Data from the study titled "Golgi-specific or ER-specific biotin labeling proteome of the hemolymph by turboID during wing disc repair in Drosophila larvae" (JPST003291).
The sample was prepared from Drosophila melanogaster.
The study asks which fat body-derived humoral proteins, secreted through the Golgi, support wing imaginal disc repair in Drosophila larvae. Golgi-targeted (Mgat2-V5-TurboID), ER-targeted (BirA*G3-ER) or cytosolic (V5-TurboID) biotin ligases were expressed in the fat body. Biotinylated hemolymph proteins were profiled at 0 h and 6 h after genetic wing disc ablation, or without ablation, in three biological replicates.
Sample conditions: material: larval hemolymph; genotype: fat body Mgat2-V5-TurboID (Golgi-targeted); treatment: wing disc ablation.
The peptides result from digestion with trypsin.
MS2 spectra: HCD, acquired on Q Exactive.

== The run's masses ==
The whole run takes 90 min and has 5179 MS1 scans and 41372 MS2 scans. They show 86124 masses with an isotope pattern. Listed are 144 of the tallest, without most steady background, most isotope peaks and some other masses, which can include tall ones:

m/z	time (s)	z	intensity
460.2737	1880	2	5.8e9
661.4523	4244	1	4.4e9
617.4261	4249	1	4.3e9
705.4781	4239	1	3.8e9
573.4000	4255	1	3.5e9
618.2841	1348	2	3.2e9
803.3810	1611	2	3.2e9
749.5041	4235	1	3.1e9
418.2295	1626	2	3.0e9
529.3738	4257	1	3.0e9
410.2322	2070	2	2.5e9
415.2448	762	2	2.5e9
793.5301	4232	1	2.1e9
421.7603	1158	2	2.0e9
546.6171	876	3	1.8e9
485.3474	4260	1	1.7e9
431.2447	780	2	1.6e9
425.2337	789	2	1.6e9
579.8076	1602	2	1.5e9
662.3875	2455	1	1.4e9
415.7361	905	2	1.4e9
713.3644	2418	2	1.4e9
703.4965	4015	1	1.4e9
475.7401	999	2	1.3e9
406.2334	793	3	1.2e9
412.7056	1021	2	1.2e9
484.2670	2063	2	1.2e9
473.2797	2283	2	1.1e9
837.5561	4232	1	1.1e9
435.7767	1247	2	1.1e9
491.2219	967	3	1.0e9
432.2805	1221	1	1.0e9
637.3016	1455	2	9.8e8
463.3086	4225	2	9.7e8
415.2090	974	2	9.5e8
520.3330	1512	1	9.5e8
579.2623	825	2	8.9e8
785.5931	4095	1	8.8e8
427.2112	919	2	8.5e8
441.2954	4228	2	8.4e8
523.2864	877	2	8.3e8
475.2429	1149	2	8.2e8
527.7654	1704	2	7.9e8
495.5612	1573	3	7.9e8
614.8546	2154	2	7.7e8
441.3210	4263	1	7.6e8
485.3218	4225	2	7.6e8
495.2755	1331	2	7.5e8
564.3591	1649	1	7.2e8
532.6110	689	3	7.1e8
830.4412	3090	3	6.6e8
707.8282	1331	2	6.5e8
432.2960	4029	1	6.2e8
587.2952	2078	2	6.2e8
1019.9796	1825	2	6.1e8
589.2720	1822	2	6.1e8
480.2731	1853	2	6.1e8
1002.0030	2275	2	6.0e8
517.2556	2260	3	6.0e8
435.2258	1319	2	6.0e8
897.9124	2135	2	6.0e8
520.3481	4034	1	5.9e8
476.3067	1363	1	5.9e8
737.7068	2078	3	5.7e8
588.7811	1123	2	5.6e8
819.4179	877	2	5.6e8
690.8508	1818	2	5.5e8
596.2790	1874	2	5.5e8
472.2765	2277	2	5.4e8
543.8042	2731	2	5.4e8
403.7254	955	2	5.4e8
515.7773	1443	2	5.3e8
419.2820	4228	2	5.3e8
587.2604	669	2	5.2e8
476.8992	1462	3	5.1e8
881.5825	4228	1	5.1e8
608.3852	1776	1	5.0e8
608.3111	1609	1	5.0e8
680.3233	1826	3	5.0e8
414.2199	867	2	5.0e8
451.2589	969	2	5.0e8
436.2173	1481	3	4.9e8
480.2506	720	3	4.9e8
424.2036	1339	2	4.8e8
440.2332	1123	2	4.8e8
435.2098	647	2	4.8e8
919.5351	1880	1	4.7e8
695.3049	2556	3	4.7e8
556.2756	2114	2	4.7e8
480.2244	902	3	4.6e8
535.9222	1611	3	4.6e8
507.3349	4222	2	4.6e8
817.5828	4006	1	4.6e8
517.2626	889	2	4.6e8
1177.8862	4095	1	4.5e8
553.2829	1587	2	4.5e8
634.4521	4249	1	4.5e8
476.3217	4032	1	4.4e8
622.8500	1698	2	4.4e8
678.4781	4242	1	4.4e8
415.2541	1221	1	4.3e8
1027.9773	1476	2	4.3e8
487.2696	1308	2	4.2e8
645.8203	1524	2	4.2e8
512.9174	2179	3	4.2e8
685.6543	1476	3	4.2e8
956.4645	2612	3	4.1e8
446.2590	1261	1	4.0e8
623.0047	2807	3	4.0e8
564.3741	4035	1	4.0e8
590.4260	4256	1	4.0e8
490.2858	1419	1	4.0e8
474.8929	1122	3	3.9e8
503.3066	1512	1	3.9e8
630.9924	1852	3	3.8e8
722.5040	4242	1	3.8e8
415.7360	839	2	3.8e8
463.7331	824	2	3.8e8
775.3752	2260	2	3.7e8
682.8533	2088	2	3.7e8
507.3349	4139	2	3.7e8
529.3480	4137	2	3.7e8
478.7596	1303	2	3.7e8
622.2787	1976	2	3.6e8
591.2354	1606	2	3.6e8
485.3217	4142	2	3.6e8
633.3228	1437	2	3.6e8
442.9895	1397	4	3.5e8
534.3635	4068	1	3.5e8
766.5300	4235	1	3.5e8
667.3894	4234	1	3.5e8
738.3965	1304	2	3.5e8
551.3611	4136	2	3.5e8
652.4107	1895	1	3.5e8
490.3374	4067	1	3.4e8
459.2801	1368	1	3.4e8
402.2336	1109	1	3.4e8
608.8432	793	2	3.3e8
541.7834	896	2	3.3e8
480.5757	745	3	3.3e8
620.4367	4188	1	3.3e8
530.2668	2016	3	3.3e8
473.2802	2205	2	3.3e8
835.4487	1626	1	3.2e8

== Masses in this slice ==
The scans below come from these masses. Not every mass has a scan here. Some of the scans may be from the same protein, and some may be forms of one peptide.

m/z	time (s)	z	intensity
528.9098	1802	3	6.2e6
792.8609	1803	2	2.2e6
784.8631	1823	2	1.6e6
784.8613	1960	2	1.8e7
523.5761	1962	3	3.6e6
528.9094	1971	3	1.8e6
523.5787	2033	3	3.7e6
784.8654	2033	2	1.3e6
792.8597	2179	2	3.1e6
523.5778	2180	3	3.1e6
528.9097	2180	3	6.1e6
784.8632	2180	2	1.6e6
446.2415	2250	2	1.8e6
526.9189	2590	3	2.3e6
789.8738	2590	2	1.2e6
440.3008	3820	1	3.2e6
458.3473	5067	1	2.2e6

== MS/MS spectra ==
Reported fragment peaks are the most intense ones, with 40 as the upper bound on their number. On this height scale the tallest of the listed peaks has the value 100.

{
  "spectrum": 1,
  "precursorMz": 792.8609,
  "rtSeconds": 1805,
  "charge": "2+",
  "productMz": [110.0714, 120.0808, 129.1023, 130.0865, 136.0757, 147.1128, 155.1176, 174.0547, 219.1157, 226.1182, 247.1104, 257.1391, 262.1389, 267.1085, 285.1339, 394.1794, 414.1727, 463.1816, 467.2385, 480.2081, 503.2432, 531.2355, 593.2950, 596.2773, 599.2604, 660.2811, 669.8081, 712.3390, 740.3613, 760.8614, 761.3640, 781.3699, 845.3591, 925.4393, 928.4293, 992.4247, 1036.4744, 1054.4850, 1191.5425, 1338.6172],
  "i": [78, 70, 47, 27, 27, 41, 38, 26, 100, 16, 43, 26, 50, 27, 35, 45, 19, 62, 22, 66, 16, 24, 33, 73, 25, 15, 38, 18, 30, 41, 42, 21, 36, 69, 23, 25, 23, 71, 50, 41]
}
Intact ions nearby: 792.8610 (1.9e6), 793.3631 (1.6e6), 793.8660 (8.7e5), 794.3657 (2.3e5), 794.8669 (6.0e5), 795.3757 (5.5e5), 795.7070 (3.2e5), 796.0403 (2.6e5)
Ranked matches:
1. M(+15.99)VFHEGQFLW(+31.99)DK	fairly confident, 90%
Protein: Larval serum protein 1 alpha chain (Lsp1alpha, P11995)
Assigned peaks: 110.0714 imm. H | 120.0808 imm. F | 129.1023 y1-H2O | 130.0865 y1-NH3 | 147.1128 y1 | 219.1157 a2 | 247.1104 b2 | 257.1391 internal-FH-CO | 262.1389 y2 | 267.1085 internal-HE | 285.1339 internal-FH | 394.1794 b3 | 414.1727 b7-H2O 2+ | 463.1816 y3-NH3 | 467.2385 b4-CH4SO | 480.2081 y3 | 503.2432 a4 | 531.2355 b4 | 593.2950 y4 | 596.2773 y9 2+ | 660.2811 b5 | 669.8081 y10 2+ | 740.3613 y5 | 760.8614 precursor-CH4SO 2+ | 761.3640 precursor-CH4SO 2+ M+1 | 845.3591 b7 | 925.4393 y7 | 928.4293 b8-CH4SO | 992.4247 b8 | 1036.4744 y8-H2O | 1054.4850 y8 | 1191.5425 y9 | 1338.6172 y10

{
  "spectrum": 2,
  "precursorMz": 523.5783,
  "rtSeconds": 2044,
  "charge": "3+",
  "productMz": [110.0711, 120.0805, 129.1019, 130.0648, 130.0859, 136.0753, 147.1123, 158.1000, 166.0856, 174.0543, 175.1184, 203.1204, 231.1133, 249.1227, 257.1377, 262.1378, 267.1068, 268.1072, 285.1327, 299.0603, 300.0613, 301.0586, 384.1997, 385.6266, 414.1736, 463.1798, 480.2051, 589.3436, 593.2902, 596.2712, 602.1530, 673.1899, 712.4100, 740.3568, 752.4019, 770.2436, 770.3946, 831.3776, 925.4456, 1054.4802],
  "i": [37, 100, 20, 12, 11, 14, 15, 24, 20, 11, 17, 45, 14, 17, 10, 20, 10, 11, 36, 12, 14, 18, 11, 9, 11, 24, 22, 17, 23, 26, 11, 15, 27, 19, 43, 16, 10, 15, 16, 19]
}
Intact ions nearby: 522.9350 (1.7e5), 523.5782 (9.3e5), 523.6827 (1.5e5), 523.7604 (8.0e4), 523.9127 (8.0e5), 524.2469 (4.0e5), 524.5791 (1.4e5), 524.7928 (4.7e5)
Compared with scan 1, this peptide measures about 15.99 Da lighter. The peaks in common include that scan's y1, y2, y3, y4, y5, y7, y8 and y9 2+. Moved by the same mass: that scan's b2 to 231.1133.
Ranked matches:
1. MVFHEGQFLW(+31.99)DK	fairly confident, 90%
Protein: Larval serum protein 1 alpha chain (Lsp1alpha, P11995)
Assigned peaks: 110.0711 imm. H | 120.0805 imm. F | 129.1019 y1-H2O | 130.0859 y1-NH3 | 147.1123 y1 | 203.1204 a2 | 231.1133 b2 | 257.1377 internal-FH-CO | 262.1378 y2 | 267.1068 internal-HE | 285.1327 internal-FH | 384.1997 internal-VFH | 414.1736 internal-FHE | 463.1798 y3-NH3 | 480.2051 y3 | 593.2902 y4 | 596.2712 y9 2+ | 740.3568 y5 | 925.4456 y7 | 1054.4802 y8

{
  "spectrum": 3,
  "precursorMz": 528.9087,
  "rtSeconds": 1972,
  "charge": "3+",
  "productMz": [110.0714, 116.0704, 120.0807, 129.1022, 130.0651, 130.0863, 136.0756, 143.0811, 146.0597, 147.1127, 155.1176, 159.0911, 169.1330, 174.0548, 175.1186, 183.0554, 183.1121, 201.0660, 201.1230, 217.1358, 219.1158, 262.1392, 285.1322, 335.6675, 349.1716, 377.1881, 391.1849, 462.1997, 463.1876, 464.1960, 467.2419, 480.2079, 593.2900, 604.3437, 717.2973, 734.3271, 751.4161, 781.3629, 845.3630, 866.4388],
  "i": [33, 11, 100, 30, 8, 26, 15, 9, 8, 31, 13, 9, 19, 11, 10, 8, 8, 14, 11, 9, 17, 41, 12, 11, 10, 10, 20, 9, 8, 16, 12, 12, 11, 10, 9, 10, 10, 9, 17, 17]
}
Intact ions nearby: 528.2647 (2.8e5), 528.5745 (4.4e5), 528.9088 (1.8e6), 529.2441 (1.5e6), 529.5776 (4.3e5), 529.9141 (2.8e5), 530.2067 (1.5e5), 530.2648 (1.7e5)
The same neutral mass as scan 1, at another charge, but 3 min later. Recurring here: that scan's b7, y1, y2, y3 and y4.
Ranked matches:
1. M(+15.99)VFHEGQFLW(+31.99)DK	fairly confident, 90%
Protein: Larval serum protein 1 alpha chain (Lsp1alpha, P11995)
Assigned peaks: 110.0714 imm. H | 120.0807 imm. F | 129.1022 y1-H2O | 130.0863 y1-NH3 | 147.1127 y1 | 159.0911 imm. W | 183.1121 b2-CH4SO | 219.1158 a2 | 262.1392 y2 | 285.1322 internal-FH | 462.1997 y3-H2O | 463.1876 y3-NH3 | 467.2419 b4-CH4SO | 480.2079 y3 | 593.2900 y4 | 717.2973 b6 | 781.3629 b7-CH4SO | 845.3630 b7

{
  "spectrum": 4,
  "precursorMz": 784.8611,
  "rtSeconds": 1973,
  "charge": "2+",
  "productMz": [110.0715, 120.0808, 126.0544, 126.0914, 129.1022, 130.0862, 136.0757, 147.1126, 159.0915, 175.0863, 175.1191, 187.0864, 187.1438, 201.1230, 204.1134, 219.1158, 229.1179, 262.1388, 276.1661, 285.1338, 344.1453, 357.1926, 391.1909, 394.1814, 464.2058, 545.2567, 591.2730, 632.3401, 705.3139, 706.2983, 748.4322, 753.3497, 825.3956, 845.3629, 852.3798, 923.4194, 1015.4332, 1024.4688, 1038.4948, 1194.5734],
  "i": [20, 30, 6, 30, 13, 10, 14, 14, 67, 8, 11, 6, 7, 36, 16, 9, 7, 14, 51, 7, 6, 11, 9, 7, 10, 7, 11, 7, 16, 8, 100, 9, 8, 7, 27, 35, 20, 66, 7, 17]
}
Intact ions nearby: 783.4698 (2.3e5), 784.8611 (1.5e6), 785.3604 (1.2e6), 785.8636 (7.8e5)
Relative to scan 3, this peptide measures about 16.00 Da lighter. Recurring here: that scan's b7, y1 and y2. Moved by the same mass: that scan's y3 to 464.2058.
Ranked matches:
1. M(+15.99)VFHEGQFLW(+15.99)DK	leaning, 65%
Protein: Larval serum protein 1 alpha chain (Lsp1alpha, P11995), if the peptide is right
Assigned peaks: 110.0715 imm. H | 120.0808 imm. F | 129.1022 y1-H2O | 130.0862 y1-NH3 | 147.1126 y1 | 159.0915 imm. W | 219.1158 a2 | 262.1388 y2 | 394.1814 b3 | 464.2058 y3 | 845.3629 b7 | 1038.4948 y8

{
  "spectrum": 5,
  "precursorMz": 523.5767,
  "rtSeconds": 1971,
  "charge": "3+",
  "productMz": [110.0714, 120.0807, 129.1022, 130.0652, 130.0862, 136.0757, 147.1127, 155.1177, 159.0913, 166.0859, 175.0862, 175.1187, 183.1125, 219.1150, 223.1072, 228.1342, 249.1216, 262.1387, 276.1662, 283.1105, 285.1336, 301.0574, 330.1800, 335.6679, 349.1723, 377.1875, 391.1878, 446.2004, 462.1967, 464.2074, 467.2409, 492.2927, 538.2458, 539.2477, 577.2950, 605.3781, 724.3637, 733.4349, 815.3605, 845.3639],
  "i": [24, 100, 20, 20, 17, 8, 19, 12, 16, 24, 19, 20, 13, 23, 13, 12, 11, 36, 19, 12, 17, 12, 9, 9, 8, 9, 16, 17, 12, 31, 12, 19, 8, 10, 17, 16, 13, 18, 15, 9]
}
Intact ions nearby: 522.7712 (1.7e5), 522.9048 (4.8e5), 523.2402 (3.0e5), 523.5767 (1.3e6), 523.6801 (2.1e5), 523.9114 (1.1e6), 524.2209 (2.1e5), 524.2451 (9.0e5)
Ranked matches:
1. M(+15.99)VFHEGQFLW(+15.99)DK	tentative, 40%
Protein: Larval serum protein 1 alpha chain (Lsp1alpha, P11995), if the peptide is right
Assigned peaks: 110.0714 imm. H | 120.0807 imm. F | 129.1022 y1-H2O | 130.0862 y1-NH3 | 147.1127 y1 | 159.0913 imm. W | 183.1125 b2-CH4SO | 219.1150 a2 | 262.1387 y2 | 285.1336 internal-FH | 330.1800 b3-CH4SO | 446.2004 y3-H2O | 462.1967 internal-EGQF | 464.2074 y3 | 467.2409 b4-CH4SO | 577.2950 y4 | 724.3637 y5 | 845.3639 b7

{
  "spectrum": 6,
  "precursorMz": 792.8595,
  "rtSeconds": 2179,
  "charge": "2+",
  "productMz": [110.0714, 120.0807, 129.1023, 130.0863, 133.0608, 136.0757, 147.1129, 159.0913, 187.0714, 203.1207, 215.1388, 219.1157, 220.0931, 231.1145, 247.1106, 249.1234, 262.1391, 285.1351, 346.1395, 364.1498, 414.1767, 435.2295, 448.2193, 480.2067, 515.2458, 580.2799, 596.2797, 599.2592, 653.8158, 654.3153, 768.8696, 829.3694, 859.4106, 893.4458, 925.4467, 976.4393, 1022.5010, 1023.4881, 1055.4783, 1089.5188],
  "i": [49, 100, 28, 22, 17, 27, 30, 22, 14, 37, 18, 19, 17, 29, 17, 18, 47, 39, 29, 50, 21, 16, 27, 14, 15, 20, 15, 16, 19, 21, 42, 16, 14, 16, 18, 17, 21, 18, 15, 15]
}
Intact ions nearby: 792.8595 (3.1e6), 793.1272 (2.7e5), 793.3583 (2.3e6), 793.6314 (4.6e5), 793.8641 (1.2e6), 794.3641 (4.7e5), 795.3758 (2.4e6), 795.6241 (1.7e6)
Ranked matches: no peptide assigned

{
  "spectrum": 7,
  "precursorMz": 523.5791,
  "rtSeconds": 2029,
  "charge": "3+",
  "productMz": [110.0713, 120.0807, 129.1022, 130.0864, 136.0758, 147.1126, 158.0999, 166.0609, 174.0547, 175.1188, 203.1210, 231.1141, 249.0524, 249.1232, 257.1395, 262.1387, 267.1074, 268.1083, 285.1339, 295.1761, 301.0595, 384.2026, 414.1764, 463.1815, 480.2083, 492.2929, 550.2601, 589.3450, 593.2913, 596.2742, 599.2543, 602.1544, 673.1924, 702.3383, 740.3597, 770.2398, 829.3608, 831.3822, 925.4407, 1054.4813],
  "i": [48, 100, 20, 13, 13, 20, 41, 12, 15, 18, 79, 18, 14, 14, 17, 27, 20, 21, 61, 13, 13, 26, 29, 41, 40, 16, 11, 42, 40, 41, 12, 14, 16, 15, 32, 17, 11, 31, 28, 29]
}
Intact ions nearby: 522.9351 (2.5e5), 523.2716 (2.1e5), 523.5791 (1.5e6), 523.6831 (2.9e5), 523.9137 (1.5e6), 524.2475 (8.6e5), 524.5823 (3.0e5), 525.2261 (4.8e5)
Same precursor as scan 2 and at about the same time. Recurring here: scan 2's y1, y2, y3, y4, y5, y7, y8 and y9 2+.
Ranked matches:
1. MVFHEGQFLW(+31.99)DK	fairly confident, 90%
Protein: Larval serum protein 1 alpha chain (Lsp1alpha, P11995)
Assigned peaks: 110.0713 imm. H | 120.0807 imm. F | 129.1022 y1-H2O | 130.0864 y1-NH3 | 147.1126 y1 | 203.1210 a2 | 231.1141 b2 | 257.1395 internal-FH-CO | 262.1387 y2 | 267.1074 internal-HE | 285.1339 internal-FH | 384.2026 internal-VFH | 414.1764 internal-FHE | 463.1815 y3-NH3 | 480.2083 y3 | 593.2913 y4 | 596.2742 y9 2+ | 740.3597 y5 | 829.3608 b7 | 925.4407 y7 | 1054.4813 y8

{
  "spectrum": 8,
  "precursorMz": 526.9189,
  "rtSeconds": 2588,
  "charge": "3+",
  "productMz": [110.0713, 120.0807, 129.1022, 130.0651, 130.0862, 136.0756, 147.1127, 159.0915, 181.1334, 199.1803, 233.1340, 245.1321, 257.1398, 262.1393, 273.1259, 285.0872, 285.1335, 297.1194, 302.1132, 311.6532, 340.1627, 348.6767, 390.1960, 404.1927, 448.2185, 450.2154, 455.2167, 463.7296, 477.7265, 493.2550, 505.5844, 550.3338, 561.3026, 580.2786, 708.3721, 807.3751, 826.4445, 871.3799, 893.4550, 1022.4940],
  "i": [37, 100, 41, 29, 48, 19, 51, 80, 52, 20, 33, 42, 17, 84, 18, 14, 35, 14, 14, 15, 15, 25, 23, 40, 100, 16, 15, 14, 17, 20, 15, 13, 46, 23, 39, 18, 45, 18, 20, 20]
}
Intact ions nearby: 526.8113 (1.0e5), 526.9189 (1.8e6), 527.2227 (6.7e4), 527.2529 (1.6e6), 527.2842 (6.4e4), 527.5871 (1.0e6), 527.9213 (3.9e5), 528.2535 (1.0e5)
Ranked matches:
1. (+26.02)-M(+15.99)VFHEGQFLWDK	fairly confident, 85%
Protein: Larval serum protein 1 alpha chain (Lsp1alpha, P11995)
Assigned peaks: 110.0713 imm. H | 120.0807 imm. F | 129.1022 y1-H2O | 130.0862 y1-NH3 | 147.1127 y1 | 159.0915 imm. W | 245.1321 a2 | 257.1398 internal-FH-CO | 262.1393 y2 | 273.1259 b2 | 285.1335 internal-FH | 302.1132 internal-WD | 448.2185 y3 | 493.2550 b4-CH4SO | 505.5844 precursor-CH4SO 3+ | 561.3026 y4 | 580.2786 y9 2+ | 708.3721 y5 | 807.3751 b7-CH4SO | 871.3799 b7 | 893.4550 y7 | 1022.4940 y8

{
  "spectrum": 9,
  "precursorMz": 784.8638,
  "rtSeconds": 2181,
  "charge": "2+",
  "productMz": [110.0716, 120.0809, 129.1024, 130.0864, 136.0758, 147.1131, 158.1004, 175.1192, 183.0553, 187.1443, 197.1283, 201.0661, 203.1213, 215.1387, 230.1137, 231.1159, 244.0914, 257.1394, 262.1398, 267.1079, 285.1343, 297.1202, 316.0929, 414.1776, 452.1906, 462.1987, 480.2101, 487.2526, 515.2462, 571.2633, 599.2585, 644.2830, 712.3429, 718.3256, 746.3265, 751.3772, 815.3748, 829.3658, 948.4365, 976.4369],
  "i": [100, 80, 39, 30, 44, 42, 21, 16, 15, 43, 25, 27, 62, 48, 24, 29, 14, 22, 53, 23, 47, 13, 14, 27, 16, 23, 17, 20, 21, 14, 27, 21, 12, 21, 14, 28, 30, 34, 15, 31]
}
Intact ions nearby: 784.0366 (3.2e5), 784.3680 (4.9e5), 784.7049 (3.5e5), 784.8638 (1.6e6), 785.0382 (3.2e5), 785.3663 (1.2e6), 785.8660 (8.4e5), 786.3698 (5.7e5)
The same neutral mass as scan 2, at another charge, but 2 min later. Shared peaks include that scan's b2, y1, y2 and y3.
Ranked matches:
1. MVFHEGQFLW(+31.99)DK	fairly confident, 90%
Protein: Larval serum protein 1 alpha chain (Lsp1alpha, P11995)
Assigned peaks: 110.0716 imm. H | 120.0809 imm. F | 129.1024 y1-H2O | 130.0864 y1-NH3 | 147.1131 y1 | 203.1213 a2 | 231.1159 b2 | 257.1394 internal-FH-CO | 262.1398 y2 | 267.1079 internal-HE | 285.1343 internal-FH | 414.1776 internal-FHE | 452.1906 internal-HEGQ | 462.1987 y3-H2O | 480.2101 y3 | 487.2526 a4 | 515.2462 b4 | 644.2830 b5 | 829.3658 b7 | 948.4365 a8 | 976.4369 b8

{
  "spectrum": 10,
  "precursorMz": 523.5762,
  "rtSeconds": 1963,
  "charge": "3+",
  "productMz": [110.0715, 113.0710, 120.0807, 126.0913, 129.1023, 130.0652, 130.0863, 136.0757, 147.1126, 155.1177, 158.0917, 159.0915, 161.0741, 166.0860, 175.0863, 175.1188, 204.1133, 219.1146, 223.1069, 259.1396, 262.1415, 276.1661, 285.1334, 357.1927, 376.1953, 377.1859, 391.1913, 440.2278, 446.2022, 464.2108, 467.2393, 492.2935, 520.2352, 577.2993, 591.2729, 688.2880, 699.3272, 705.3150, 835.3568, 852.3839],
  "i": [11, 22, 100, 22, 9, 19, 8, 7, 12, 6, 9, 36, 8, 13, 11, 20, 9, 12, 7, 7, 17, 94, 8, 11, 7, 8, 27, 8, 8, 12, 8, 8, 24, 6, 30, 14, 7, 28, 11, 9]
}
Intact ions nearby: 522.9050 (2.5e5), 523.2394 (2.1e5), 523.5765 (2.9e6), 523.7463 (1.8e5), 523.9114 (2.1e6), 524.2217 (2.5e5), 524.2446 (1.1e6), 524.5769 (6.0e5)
Ranked matches:
1. M(+15.99)VFHEGQFLW(+15.99)DK	tentative, 40%
Protein: Larval serum protein 1 alpha chain (Lsp1alpha, P11995), if the peptide is right
Assigned peaks: 110.0715 imm. H | 120.0807 imm. F | 129.1023 y1-H2O | 130.0863 y1-NH3 | 147.1126 y1 | 159.0915 imm. W | 219.1146 a2 | 262.1415 y2 | 446.2022 y3-H2O | 464.2108 y3 | 467.2393 b4-CH4SO | 577.2993 y4

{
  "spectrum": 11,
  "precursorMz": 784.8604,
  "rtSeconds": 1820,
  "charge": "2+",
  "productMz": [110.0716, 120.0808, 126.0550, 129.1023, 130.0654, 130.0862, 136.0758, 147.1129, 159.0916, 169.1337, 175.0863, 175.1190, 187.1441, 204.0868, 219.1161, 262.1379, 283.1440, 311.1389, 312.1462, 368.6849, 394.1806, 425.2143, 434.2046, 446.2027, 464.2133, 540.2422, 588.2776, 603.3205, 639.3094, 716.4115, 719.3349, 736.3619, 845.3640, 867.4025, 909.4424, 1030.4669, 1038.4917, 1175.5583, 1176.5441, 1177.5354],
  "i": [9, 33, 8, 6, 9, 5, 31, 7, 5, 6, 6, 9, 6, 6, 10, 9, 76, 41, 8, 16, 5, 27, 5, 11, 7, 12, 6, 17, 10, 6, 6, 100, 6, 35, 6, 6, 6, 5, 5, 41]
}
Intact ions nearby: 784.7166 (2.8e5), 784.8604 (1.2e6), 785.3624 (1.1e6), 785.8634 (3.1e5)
Compared with scan 3, this peptide measures about 16.00 Da lighter. Shared peaks include that scan's b7, y1 and y2. Shifted by that mass: that scan's y3 to 464.2133.
Ranked matches:
1. M(+15.99)VFHEGQFLW(+15.99)DK	leaning, 75%
Protein: Larval serum protein 1 alpha chain (Lsp1alpha, P11995), if the peptide is right
Assigned peaks: 110.0716 imm. H | 120.0808 imm. F | 129.1023 y1-H2O | 130.0862 y1-NH3 | 147.1129 y1 | 159.0916 imm. W | 219.1161 a2 | 262.1379 y2 | 394.1806 b3 | 446.2027 y3-H2O | 464.2133 y3 | 588.2776 y9 2+ | 845.3640 b7 | 909.4424 y7 | 1038.4917 y8 | 1175.5583 y9

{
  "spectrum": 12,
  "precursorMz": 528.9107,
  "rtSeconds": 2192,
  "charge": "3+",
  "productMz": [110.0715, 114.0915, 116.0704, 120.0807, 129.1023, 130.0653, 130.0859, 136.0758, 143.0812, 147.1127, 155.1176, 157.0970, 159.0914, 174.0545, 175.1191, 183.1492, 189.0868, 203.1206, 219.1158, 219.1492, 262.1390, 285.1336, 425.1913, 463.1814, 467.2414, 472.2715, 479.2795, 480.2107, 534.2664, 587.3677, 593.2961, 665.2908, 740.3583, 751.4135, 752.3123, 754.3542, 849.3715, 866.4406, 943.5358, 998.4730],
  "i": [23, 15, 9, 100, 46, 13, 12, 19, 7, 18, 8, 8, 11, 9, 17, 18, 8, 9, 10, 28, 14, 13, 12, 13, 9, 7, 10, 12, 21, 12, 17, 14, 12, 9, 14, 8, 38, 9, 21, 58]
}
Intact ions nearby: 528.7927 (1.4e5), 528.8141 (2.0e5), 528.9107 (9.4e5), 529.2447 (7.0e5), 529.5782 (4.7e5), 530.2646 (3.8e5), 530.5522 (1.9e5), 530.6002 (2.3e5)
Ranked matches:
1. M(+15.99)VFHEGQFLW(+31.99)DK	tentative, 40%
Protein: Larval serum protein 1 alpha chain (Lsp1alpha, P11995), if the peptide is right
Assigned peaks: 110.0715 imm. H | 120.0807 imm. F | 129.1023 y1-H2O | 130.0859 y1-NH3 | 147.1127 y1 | 159.0914 imm. W | 219.1158 a2 | 262.1390 y2 | 463.1814 y3-NH3 | 467.2414 b4-CH4SO | 480.2107 y3 | 593.2961 y4 | 740.3583 y5

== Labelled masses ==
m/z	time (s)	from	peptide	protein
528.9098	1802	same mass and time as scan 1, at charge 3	M(+15.99)VFHEGQFLW(+31.99)DK	Lsp1alpha
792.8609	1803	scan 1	M(+15.99)VFHEGQFLW(+31.99)DK	Lsp1alpha
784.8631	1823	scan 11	M(+15.99)VFHEGQFLW(+15.99)DK (uncertain)	Lsp1alpha, if the peptide is right
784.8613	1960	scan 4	M(+15.99)VFHEGQFLW(+15.99)DK (uncertain)	Lsp1alpha, if the peptide is right
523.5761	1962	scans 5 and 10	M(+15.99)VFHEGQFLW(+15.99)DK (only a guess)	Lsp1alpha, if the peptide is right
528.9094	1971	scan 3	M(+15.99)VFHEGQFLW(+31.99)DK	Lsp1alpha
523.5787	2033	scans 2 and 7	MVFHEGQFLW(+31.99)DK	Lsp1alpha
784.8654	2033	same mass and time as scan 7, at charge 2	MVFHEGQFLW(+31.99)DK	Lsp1alpha
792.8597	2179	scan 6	unknown	-
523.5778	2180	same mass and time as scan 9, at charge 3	MVFHEGQFLW(+31.99)DK	Lsp1alpha
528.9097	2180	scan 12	M(+15.99)VFHEGQFLW(+31.99)DK (only a guess)	Lsp1alpha, if the peptide is right
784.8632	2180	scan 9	MVFHEGQFLW(+31.99)DK	Lsp1alpha
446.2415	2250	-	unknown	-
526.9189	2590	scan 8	(+26.02)-M(+15.99)VFHEGQFLWDK	Lsp1alpha
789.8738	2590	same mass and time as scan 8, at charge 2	(+26.02)-M(+15.99)VFHEGQFLWDK	Lsp1alpha
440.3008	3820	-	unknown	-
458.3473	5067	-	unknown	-